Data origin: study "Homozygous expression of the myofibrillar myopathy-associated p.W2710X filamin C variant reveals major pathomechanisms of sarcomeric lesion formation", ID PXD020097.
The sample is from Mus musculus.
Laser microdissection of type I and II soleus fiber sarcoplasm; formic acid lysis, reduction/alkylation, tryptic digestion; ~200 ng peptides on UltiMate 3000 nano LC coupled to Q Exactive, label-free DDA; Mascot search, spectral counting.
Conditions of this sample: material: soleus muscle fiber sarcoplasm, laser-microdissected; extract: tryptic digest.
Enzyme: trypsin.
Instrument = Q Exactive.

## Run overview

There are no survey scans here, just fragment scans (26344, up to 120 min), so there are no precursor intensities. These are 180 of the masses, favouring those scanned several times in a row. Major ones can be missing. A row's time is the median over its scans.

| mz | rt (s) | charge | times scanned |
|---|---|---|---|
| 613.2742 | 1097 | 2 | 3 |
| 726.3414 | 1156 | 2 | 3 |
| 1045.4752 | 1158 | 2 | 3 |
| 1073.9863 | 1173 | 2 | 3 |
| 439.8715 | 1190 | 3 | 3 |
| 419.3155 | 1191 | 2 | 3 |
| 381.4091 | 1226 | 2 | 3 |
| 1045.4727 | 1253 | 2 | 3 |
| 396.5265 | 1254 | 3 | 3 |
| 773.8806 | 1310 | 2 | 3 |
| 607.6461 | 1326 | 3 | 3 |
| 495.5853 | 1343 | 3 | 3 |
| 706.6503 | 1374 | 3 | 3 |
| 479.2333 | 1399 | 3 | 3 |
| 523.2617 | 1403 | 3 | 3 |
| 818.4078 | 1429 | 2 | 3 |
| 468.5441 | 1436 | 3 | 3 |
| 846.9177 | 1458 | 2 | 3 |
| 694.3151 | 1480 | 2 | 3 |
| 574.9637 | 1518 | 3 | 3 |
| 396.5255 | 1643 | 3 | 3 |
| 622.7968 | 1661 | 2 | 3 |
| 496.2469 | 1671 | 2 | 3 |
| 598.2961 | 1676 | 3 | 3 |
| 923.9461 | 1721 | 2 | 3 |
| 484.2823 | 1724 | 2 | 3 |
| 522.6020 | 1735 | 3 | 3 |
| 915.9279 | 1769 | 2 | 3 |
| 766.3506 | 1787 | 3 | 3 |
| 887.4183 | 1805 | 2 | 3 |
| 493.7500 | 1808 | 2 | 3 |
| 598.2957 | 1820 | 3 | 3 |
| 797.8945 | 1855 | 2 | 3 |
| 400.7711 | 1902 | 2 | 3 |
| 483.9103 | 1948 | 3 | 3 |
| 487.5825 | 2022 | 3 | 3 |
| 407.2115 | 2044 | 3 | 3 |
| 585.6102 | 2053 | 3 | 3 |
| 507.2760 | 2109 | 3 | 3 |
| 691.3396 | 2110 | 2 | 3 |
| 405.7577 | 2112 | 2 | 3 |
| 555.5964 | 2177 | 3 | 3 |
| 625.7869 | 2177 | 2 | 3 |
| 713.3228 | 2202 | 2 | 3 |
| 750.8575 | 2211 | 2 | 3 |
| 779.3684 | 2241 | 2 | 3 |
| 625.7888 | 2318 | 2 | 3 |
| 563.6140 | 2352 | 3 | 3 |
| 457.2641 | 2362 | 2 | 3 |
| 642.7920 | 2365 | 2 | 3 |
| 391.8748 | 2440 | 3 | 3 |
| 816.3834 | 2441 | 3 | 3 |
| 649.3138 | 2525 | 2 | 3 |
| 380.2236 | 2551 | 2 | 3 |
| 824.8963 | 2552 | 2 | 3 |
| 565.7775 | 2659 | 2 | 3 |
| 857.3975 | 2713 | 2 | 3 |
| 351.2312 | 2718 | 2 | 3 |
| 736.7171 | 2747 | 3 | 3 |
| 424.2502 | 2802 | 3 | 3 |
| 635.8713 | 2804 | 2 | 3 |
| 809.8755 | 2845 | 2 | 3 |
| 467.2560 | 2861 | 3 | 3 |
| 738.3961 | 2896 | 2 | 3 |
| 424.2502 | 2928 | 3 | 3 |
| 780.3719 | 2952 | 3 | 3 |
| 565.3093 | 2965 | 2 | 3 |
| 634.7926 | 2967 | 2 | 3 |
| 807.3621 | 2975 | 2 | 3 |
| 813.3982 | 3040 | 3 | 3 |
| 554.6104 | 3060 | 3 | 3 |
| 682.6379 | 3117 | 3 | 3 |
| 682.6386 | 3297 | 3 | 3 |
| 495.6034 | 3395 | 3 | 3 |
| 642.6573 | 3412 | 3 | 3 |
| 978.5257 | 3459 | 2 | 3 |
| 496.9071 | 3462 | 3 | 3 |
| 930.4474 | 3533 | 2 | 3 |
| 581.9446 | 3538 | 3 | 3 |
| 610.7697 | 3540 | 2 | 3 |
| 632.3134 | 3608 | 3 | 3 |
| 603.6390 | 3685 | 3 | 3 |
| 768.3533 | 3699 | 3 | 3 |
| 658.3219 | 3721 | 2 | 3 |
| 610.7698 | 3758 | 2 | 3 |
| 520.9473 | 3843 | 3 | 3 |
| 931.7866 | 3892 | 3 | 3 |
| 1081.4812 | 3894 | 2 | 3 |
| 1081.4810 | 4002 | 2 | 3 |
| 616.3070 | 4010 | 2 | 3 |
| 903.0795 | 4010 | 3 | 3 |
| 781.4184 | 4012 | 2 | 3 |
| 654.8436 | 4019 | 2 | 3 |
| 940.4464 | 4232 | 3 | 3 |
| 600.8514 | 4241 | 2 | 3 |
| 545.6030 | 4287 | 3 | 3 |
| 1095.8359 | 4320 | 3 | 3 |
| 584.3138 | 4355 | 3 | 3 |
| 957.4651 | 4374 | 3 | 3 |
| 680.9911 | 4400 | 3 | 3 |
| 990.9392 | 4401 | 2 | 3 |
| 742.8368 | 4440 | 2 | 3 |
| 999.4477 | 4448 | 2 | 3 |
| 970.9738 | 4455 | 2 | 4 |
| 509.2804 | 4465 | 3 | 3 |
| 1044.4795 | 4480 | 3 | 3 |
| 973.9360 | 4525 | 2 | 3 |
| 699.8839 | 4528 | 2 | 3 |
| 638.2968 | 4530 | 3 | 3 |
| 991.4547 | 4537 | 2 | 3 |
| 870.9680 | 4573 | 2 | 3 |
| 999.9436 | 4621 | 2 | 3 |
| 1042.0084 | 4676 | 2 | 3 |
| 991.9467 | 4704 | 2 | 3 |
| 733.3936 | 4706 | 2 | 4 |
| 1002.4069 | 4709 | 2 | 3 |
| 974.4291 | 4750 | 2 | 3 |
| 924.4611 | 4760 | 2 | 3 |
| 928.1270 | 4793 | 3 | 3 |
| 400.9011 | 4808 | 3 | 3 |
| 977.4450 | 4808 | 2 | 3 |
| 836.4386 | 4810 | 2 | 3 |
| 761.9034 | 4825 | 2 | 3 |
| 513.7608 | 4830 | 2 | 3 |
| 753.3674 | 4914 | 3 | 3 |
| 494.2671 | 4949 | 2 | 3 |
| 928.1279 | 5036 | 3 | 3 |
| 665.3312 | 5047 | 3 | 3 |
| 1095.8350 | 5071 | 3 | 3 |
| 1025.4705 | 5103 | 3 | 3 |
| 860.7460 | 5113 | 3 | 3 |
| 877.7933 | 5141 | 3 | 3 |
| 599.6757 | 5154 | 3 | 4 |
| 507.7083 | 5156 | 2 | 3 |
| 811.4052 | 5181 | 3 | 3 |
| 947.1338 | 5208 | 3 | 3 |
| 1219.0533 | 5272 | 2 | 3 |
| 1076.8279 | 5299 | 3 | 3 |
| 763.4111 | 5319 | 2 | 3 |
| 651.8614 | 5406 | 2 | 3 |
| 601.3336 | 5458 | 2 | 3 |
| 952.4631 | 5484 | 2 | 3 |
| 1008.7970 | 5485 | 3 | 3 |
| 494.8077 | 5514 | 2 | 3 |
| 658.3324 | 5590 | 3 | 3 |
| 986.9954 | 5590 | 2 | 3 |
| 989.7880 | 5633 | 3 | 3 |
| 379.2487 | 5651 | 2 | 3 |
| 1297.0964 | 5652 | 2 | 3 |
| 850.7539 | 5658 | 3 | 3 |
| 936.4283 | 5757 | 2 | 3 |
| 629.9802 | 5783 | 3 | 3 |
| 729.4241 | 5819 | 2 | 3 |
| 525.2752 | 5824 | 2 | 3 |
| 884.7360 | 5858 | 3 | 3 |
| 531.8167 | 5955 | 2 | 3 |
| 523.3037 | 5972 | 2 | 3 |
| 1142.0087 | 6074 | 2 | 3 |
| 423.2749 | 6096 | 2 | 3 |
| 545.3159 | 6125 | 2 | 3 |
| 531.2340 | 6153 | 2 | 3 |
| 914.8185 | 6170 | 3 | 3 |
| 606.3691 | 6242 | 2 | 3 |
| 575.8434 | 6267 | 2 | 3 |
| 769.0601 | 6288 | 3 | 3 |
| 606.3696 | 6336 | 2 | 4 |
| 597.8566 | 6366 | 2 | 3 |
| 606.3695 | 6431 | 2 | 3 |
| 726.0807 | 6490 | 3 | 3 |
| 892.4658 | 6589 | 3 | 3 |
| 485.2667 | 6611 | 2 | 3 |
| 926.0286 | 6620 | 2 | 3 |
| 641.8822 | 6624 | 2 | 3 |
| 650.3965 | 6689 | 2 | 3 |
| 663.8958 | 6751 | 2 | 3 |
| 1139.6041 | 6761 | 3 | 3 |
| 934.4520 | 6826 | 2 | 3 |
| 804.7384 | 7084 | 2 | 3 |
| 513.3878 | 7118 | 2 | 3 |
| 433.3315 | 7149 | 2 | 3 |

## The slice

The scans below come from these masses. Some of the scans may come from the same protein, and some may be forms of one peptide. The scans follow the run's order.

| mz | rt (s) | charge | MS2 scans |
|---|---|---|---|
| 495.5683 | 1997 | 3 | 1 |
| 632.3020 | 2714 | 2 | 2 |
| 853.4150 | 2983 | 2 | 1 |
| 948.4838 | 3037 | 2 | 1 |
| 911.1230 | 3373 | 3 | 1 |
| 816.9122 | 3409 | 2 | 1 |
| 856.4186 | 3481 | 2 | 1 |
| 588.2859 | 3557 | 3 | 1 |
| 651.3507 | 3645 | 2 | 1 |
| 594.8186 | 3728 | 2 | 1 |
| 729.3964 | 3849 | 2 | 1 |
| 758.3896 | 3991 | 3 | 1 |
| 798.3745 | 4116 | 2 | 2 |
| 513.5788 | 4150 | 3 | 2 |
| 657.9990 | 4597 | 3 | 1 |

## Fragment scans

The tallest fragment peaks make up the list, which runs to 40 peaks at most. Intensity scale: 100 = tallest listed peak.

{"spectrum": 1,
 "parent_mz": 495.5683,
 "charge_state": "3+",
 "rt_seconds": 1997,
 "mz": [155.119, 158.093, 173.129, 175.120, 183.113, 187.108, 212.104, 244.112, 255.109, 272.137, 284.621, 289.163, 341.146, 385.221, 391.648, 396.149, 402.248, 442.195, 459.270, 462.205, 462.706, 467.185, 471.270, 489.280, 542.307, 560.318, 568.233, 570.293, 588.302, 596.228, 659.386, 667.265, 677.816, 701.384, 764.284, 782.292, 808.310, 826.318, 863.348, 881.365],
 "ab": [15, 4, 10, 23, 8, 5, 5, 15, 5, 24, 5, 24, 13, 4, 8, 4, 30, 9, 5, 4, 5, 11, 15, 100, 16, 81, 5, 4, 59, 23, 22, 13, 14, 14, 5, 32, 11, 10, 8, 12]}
First choice: KATDAEADVASLNR plus an aluminium ion in place of three protons (+23.958 Da), site not determined (prob. 0.40); alternatively none of these (prob. 0.60)
Assignments: 175.120 (y1) | 289.163 (y2) | 402.248 (y3) | 489.280 (y4) | 560.318 (y5) | 659.386 (y6) | 826.318 (b8) | 158.093 (y1-NH3) | 272.137 (y2-NH3) | 385.221 (y3-NH3) | 471.270 (y4-H2O) | 542.307 (y5-H2O) | 183.113 (b2-NH3) | 808.310 (b8-H2O)

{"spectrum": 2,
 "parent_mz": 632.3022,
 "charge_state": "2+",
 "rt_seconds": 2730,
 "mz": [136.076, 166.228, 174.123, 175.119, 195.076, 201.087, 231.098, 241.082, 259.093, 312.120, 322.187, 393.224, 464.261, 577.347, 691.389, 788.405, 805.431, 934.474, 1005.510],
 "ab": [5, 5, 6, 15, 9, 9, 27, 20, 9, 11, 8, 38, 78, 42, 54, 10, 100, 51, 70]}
First choice: EEAENNLAAFR (prob. 0.99)
Assignments: 175.119 (y1) | 322.187 (y2) | 393.224 (y3) | 464.261 (y4) | 577.347 (y5) | 691.389 (y6) | 805.431 (y7) | 934.474 (y8) | 1005.510 (y9) | 259.093 (b2) | 788.405 (y7-NH3) | 241.082 (b2-H2O) | 312.120 (b3-H2O) | 231.098 (a2) | 201.087 (int(EA))

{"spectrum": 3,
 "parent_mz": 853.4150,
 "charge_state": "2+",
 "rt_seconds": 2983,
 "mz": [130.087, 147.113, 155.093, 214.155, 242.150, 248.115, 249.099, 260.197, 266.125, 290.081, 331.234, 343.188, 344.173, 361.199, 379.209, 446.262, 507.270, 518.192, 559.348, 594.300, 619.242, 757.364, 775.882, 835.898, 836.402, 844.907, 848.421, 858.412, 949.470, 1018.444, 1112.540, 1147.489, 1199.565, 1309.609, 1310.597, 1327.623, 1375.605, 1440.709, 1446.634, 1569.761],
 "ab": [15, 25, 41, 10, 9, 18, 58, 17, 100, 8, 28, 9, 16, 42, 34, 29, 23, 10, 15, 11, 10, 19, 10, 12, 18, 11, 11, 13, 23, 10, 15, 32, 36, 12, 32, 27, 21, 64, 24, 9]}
First choice: HQIQSYTC[+57.0215]EIDALK (prob. 0.99)
Assignments: 147.113 (y1) | 260.197 (y2) | 331.234 (y3) | 446.262 (y4) | 559.348 (y5) | 848.421 (y7) | 949.470 (y8) | 1112.540 (y9) | 1199.565 (y10) | 1327.623 (y11) | 1440.709 (y12) | 266.125 (b2) | 379.209 (b3) | 507.270 (b4) | 594.300 (b5) | 757.364 (b6) | 858.412 (b7) | 1018.444 (b8) | 1147.489 (b9) | 1375.605 (b11) | 1446.634 (b12) | 130.087 (y1-NH3) | 1309.609 (y11-H2O) | 1310.597 (y11-NH3) | 775.882 (y13-H2O^2) | 248.115 (b2-H2O) | 249.099 (b2-NH3) | 361.199 (b3-H2O) | 844.907 (parent-NH3^2) | 214.155 (int(QI-CO)) | 242.150 (int(QI)) | 290.081 (int(C[+57.0215]E)) | 518.192 (int(C[+57.0215]EID))

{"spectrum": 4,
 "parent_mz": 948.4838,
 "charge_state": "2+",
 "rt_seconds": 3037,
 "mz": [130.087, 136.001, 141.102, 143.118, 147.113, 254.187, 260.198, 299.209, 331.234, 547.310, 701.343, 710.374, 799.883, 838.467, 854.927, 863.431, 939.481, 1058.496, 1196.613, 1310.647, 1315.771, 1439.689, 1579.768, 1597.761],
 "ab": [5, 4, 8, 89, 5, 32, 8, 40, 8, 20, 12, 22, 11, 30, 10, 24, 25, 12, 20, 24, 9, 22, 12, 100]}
First choice: [+57.0215]-LKGTEDELDKYSEALK (prob. 0.85); alternatively none of these (prob. 0.15)
Assignments: 147.113 (y1) | 260.198 (y2) | 331.234 (y3) | 547.310 (y5) | 710.374 (y6) | 838.467 (y7) | 1310.647 (y11) | 1439.689 (y12) | 1597.761 (y14) | 863.431 (y15^2) | 299.209 (b2) | 701.343 (b6) | 1058.496 (b9) | 130.087 (y1-NH3) | 854.927 (y15-NH3^2) | 143.118 (a1) | 939.481 (parent-H2O^2)

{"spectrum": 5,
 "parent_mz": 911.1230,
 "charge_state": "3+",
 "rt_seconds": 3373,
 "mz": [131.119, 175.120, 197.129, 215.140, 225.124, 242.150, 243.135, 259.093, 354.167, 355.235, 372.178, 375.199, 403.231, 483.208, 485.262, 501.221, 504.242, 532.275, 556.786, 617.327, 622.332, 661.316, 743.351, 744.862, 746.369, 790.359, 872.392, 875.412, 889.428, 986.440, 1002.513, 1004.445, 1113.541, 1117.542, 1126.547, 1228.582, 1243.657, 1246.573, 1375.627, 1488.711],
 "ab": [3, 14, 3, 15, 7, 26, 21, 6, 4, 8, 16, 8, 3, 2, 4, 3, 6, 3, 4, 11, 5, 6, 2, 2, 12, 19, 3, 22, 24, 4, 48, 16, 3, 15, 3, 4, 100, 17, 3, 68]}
First choice: no confident match

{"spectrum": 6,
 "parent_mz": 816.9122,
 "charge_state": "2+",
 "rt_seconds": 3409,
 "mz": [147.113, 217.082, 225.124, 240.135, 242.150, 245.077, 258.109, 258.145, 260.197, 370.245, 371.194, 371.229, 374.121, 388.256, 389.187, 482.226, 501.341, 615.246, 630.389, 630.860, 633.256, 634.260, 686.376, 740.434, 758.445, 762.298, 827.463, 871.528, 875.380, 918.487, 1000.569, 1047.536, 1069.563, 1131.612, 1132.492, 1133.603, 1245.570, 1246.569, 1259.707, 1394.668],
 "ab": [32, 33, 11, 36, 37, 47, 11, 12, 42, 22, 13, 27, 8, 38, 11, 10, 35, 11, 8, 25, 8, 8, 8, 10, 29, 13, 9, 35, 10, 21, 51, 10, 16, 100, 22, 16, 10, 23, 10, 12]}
First choice: DEEKMELQEIQLK (prob. 0.50); alternatively DEEKMEIQEIQLK (prob. 0.50)
These differ only by I and L, which have the same mass.
Assignments (top candidate): 147.113 (y1) | 260.197 (y2) | 388.256 (y3) | 501.341 (y4) | 630.389 (y5) | 758.445 (y6) | 871.528 (y7) | 1000.569 (y8) | 1131.612 (y9) | 1259.707 (y10) | 245.077 (b2) | 374.121 (b3) | 633.256 (b5) | 762.298 (b6) | 875.380 (b7) | 1132.492 (b9) | 1245.570 (b10) | 370.245 (y3-H2O) | 371.229 (y3-NH3) | 740.434 (y6-H2O) | 615.246 (b5-H2O) | 217.082 (a2) | 240.135 (int(EK-H2O)) | 242.150 (int(LQ)) | 258.109 (int(QE)) | 258.145 (int(EK)) | 371.194 (int(ELQ)) | 389.187 (int(EKM))

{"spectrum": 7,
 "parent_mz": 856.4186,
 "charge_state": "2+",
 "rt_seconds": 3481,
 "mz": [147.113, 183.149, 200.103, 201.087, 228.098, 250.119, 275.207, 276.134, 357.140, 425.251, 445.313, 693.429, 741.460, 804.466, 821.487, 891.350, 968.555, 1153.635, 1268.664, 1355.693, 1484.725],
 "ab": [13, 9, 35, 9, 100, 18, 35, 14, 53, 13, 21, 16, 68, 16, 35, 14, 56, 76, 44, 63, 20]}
First choice: [+27.9949]-AGAESDGQFQFTGIKK (prob. 0.90)
Assignments: 147.113 (y1) | 275.207 (y2) | 445.313 (y4) | 693.429 (y6) | 821.487 (y7) | 968.555 (y8) | 1153.635 (y10) | 1268.664 (y11) | 1355.693 (y12) | 1484.725 (y13) | 228.098 (b3) | 357.140 (b4) | 891.350 (b9) | 804.466 (y7-NH3) | 200.103 (a3) | 201.087 (int(AE)) | 276.134 (int(QF))

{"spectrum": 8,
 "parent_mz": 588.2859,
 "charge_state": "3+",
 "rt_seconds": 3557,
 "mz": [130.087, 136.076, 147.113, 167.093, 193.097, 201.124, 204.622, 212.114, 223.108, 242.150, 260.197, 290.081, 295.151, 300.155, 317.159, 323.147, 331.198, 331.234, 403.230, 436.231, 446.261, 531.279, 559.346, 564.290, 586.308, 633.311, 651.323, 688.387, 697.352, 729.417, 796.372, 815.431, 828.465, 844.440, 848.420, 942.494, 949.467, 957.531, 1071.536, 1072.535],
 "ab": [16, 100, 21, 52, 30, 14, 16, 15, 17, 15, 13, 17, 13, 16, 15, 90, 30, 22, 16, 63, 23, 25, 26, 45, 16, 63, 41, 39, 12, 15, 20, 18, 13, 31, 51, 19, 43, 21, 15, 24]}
Compared with scan 3, this peptide measures about 57.02 Da heavier. Recurring here: that scan's y1, y2, y3, y4, y5, y7 and y8. Moved by the same mass: that scan's b2 to 323.147, b3 to 436.231, b4 to 564.290, b5 to 651.323.
First choice: [+57.0215]-HQIQSYTC[+57.0215]EIDALK (prob. 0.65); alternatively H[+57.0215]QIQSYTC[+57.0215]EIDALK (prob. 0.10); alternatively none of these (prob. 0.25)
The site of the modification is ambiguous.
Assignments (top candidate): 147.113 (y1) | 260.197 (y2) | 331.234 (y3) | 446.261 (y4) | 559.346 (y5) | 688.387 (y6) | 848.420 (y7) | 949.467 (y8) | 323.147 (b2) | 436.231 (b3) | 564.290 (b4) | 651.323 (b5) | 130.087 (y1-NH3) | 633.311 (b5-H2O) | 317.159 (b5-H2O^2) | 796.372 (b6-H2O) | 167.093 (a1) | 295.151 (a2) | 242.150 (int(QI)) | 290.081 (int(C[+57.0215]E)) | 300.155 (int(IDA)) | 136.076 (Imm-Y)

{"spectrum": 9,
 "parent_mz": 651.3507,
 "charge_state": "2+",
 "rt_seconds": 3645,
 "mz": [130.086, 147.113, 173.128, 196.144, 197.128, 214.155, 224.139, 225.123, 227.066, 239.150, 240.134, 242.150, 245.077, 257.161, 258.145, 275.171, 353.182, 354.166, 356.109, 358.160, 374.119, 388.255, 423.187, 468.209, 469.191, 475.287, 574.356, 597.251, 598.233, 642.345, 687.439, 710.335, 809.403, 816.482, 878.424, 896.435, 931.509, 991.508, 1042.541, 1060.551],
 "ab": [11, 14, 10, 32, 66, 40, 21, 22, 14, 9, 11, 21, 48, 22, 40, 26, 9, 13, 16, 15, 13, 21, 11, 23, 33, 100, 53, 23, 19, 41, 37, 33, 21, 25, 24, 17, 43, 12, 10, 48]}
First choice: QLEDELVSLQK (prob. 0.99)
Assignments: 147.113 (y1) | 275.171 (y2) | 388.255 (y3) | 475.287 (y4) | 574.356 (y5) | 687.439 (y6) | 816.482 (y7) | 931.509 (y8) | 1060.551 (y9) | 242.150 (b2) | 130.086 (y1-NH3) | 257.161 (y2-H2O) | 258.145 (y2-NH3) | 1042.541 (y9-H2O) | 224.139 (b2-H2O) | 225.123 (b2-NH3) | 353.182 (b3-H2O) | 354.166 (b3-NH3) | 468.209 (b4-H2O) | 469.191 (b4-NH3) | 597.251 (b5-H2O) | 598.233 (b5-NH3) | 710.335 (b6-H2O) | 809.403 (b7-H2O) | 896.435 (b8-H2O) | 214.155 (a2) | 642.345 (parent-H2O^2) | 227.066 (int(ED-H2O)) | 245.077 (int(ED)) | 356.109 (int(EDE-H2O)) | 358.160 (int(LED)) | 374.119 (int(EDE))

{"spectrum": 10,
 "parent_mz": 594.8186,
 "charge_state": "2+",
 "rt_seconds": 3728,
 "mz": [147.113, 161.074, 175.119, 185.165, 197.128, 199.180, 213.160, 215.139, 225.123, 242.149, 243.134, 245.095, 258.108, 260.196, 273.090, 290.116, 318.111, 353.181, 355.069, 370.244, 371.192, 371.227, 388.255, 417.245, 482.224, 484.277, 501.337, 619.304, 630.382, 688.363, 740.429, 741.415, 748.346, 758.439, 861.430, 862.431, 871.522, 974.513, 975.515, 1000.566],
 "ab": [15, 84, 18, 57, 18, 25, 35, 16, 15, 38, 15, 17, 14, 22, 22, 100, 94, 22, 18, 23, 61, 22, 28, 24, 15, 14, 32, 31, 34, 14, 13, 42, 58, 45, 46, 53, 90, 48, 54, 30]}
First choice: [+57.0215]-MELQEIQLK (prob. 0.40); alternatively [+57.0215]-MEIQEIQLK (prob. 0.40); alternatively none of these (prob. 0.20)
These differ only by I and L, which have the same mass.
Assignments (top candidate): 147.113 (y1) | 260.196 (y2) | 388.255 (y3) | 501.337 (y4) | 630.382 (y5) | 758.439 (y6) | 871.522 (y7) | 1000.566 (y8) | 318.111 (b2) | 370.244 (y3-H2O) | 371.227 (y3-NH3) | 740.429 (y6-H2O) | 741.415 (y6-NH3) | 161.074 (a1) | 290.116 (a2) | 215.139 (int(EL-CO)) | 225.123 (int(EL-H2O)) | 242.149 (int(LQ)) | 243.134 (int(EL)) | 258.108 (int(QE)) | 353.181 (int(ELQ-H2O)) | 371.192 (int(ELQ)) | 484.277 (int(LQEI))

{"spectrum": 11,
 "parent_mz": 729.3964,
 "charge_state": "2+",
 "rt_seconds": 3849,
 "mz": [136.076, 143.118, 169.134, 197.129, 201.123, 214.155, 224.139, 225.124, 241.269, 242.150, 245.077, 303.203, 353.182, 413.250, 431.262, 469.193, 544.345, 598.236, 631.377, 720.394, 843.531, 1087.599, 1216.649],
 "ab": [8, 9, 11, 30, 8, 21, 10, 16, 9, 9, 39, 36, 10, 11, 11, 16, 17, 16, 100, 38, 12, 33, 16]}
Relative to scan 9, the neutral mass is about 156.09 Da heavier. Shared peaks include scan 9's b2. Moved by the same mass: that scan's y1 to 303.203 (y2 here), y2 to 431.262 (y3 here), y3 to 544.345 (y4 here), y4 to 631.377 (y5 here), y6 to 843.531 (y7 here).
First choice: QLEDELVSLQK[+27.9949]K (prob. 0.85); alternatively QLEDELVSLQKK[+27.9949] (prob. 0.05)
The site of the modification is ambiguous.
Assignments (top candidate): 303.203 (y2) | 431.262 (y3) | 544.345 (y4) | 631.377 (y5) | 843.531 (y7) | 1087.599 (y9) | 1216.649 (y10) | 242.150 (b2) | 413.250 (y3-H2O) | 224.139 (b2-H2O) | 225.124 (b2-NH3) | 353.182 (b3-H2O) | 469.193 (b4-NH3) | 598.236 (b5-NH3) | 214.155 (a2) | 720.394 (parent-H2O^2) | 201.123 (int(SL)) | 245.077 (int(ED))

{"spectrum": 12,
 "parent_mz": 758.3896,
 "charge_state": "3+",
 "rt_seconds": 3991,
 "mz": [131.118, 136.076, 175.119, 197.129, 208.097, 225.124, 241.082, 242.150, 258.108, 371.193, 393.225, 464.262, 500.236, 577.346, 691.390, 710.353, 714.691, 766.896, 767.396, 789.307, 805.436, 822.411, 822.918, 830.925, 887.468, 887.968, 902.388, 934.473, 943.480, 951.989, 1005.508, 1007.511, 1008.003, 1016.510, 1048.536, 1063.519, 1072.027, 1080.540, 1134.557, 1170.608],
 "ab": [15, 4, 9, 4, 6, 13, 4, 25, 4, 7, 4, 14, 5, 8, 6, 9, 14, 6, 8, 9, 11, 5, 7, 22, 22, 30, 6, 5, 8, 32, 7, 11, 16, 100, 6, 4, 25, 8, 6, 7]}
Compared with scan 2, this peptide measures about 1009.56 Da heavier. Shared peaks include scan 2's y1, y3, y4, y5, y6, y7, y8 and y9.
First choice: LQEEIQLREEAENNLAAFR (prob. 0.99)
Assignments: 175.119 (y1) | 393.225 (y3) | 464.262 (y4) | 577.346 (y5) | 691.390 (y6) | 805.436 (y7) | 934.473 (y8) | 1005.508 (y9) | 1134.557 (y10) | 710.353 (y12^2) | 766.896 (y13^2) | 830.925 (y14^2) | 887.468 (y15^2) | 951.989 (y16^2) | 1016.510 (y17^2) | 1080.540 (y18^2) | 242.150 (b2) | 371.193 (b3) | 500.236 (b4) | 822.411 (y14-NH3^2) | 943.480 (y16-NH3^2) | 1007.511 (y17-H2O^2) | 1008.003 (y17-NH3^2) | 1072.027 (y18-NH3^2) | 225.124 (b2-NH3) | 258.108 (int(QE)) | 767.396 (y13^2 iso1) | 822.918 (y14-NH3^2 iso1) | 887.968 (y15^2 iso1)

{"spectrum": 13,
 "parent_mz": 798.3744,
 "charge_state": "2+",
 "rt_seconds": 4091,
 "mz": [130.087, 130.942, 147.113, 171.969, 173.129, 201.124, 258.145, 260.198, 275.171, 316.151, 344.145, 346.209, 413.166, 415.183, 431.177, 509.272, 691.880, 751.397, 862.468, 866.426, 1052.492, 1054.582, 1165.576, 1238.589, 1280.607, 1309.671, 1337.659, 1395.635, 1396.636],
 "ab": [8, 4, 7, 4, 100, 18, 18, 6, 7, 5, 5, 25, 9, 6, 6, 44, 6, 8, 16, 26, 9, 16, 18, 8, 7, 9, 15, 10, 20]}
First choice: SIDDLE[+57.0215]DELYAQK (prob. 0.75); alternatively none of these (prob. 0.25)
Assignments: 147.113 (y1) | 275.171 (y2) | 346.209 (y3) | 509.272 (y4) | 751.397 (y6) | 866.426 (y7) | 1052.492 (y8) | 1165.576 (y9) | 1280.607 (y10) | 1395.635 (y11) | 201.124 (b2) | 316.151 (b3) | 431.177 (b4) | 130.087 (y1-NH3) | 258.145 (y2-NH3) | 413.166 (b4-H2O) | 173.129 (a2) | 344.145 (int(IDD)) | 415.183 (int(DLE[+57.0215]))

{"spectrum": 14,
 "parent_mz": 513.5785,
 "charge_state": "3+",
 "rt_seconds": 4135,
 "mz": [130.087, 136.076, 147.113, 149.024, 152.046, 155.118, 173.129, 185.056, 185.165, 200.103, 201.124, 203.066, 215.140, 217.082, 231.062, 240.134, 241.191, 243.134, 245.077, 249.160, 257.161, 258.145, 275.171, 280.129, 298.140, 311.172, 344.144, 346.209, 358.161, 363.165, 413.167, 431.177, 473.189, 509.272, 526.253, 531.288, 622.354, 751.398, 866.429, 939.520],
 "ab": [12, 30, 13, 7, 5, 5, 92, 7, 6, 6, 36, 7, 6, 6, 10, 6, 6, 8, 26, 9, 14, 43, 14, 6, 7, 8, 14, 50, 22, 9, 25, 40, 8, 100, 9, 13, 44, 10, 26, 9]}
First choice: SIDDLEDELYAQK (prob. 0.99)
Assignments: 147.113 (y1) | 275.171 (y2) | 346.209 (y3) | 509.272 (y4) | 622.354 (y5) | 751.398 (y6) | 866.429 (y7) | 201.124 (b2) | 431.177 (b4) | 130.087 (y1-NH3) | 257.161 (y2-H2O) | 258.145 (y2-NH3) | 298.140 (b3-H2O) | 413.167 (b4-H2O) | 526.253 (b5-H2O) | 173.129 (a2) | 200.103 (int(AQ)) | 203.066 (int(DD-CO)) | 215.140 (int(LE-CO)) | 217.082 (int(ED-CO)) | 231.062 (int(DD)) | 243.134 (int(LE)) | 245.077 (int(ED)) | 344.144 (int(IDD)) | 358.161 (int(DLE)) | 363.165 (int(YAQ)) | 473.189 (int(DDLE)) | 136.076 (Imm-Y)

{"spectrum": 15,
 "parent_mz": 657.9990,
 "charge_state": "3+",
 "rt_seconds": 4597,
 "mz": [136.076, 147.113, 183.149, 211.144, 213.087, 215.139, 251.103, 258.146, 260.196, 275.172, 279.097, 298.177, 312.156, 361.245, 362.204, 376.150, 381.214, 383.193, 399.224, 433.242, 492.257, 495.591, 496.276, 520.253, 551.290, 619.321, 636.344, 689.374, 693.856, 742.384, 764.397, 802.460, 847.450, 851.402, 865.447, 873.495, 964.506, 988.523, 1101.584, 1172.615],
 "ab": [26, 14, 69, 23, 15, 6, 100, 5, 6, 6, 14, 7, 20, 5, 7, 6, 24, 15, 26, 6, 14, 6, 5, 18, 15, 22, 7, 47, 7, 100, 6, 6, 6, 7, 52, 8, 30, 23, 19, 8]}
First choice: DYPLPDVAHVTMLSASQK (prob. 0.99)
Assignments: 147.113 (y1) | 275.172 (y2) | 362.204 (y3) | 433.242 (y4) | 764.397 (y7) | 865.447 (y8) | 964.506 (y9) | 1101.584 (y10) | 551.290 (y10^2) | 1172.615 (y11) | 636.344 (y12^2) | 693.856 (y13^2) | 742.384 (y14^2) | 847.450 (y16^2) | 279.097 (b2) | 376.150 (b3) | 258.146 (y2-NH3) | 251.103 (a2) | 183.149 (int(PL-CO)) | 211.144 (int(PL)) | 213.087 (int(PD)) | 312.156 (int(PDV)) | 383.193 (int(PDVA)) | 520.253 (int(PDVAH)) | 619.321 (int(PDVAHV)) | 136.076 (Imm-Y)

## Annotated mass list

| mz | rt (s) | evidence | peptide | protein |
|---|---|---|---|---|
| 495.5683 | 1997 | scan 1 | KATDAEADVASLNR plus an aluminium ion in place of three protons (+23.958 Da), site not determined (only a guess) | Tpm1 (or a close relative), if the peptide is right |
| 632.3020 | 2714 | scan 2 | EEAENNLAAFR | Des |
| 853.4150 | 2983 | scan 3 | HQIQSYTC[+57.0215]EIDALK | Des |
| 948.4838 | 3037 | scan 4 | [+57.0215]-LKGTEDELDKYSEALK | Tpm1 (or a close relative) |
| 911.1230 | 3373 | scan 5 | unknown | - |
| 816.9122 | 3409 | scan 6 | DEEKMELQEIQLK (I or L uncertain) | Tpm1 (or a close relative) |
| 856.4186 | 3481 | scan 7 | [+27.9949]-AGAESDGQFQFTGIKK | Atp5mk |
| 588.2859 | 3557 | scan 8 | [+57.0215]-HQIQSYTC[+57.0215]EIDALK (uncertain) | Des, if the peptide is right |
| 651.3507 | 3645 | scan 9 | QLEDELVSLQK | Tpm1 |
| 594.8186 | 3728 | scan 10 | [+57.0215]-MELQEIQLK (I or L uncertain) | Tpm1 (or a close relative) |
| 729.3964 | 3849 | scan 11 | QLEDELVSLQK[+27.9949]K (site uncertain) | Tpm1 |
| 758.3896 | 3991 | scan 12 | LQEEIQLREEAENNLAAFR | Des |
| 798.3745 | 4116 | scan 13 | SIDDLE[+57.0215]DELYAQK (uncertain) | Tpm1, if the peptide is right |
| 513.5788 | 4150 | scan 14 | SIDDLEDELYAQK | Tpm1 |
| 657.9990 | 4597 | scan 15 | DYPLPDVAHVTMLSASQK | Cox4i1 |

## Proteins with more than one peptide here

- Scans 2, 3 and 12: 3 peptides of Desmin (Des, P31001). These scans cover residues 193-211 and 325-338 of its 469 residues. Scan 8 may belong here too.
- Scans 4, 6, 9, 10, 11 and 14: 6 peptides of Tropomyosin alpha-1 chain (Tpm1, P58771). These scans cover residues 38-65, 137-149 and 252-264 of its 284 residues. 3 of the peptides could also come from a close relative. Scans 1 and 13 may belong here too.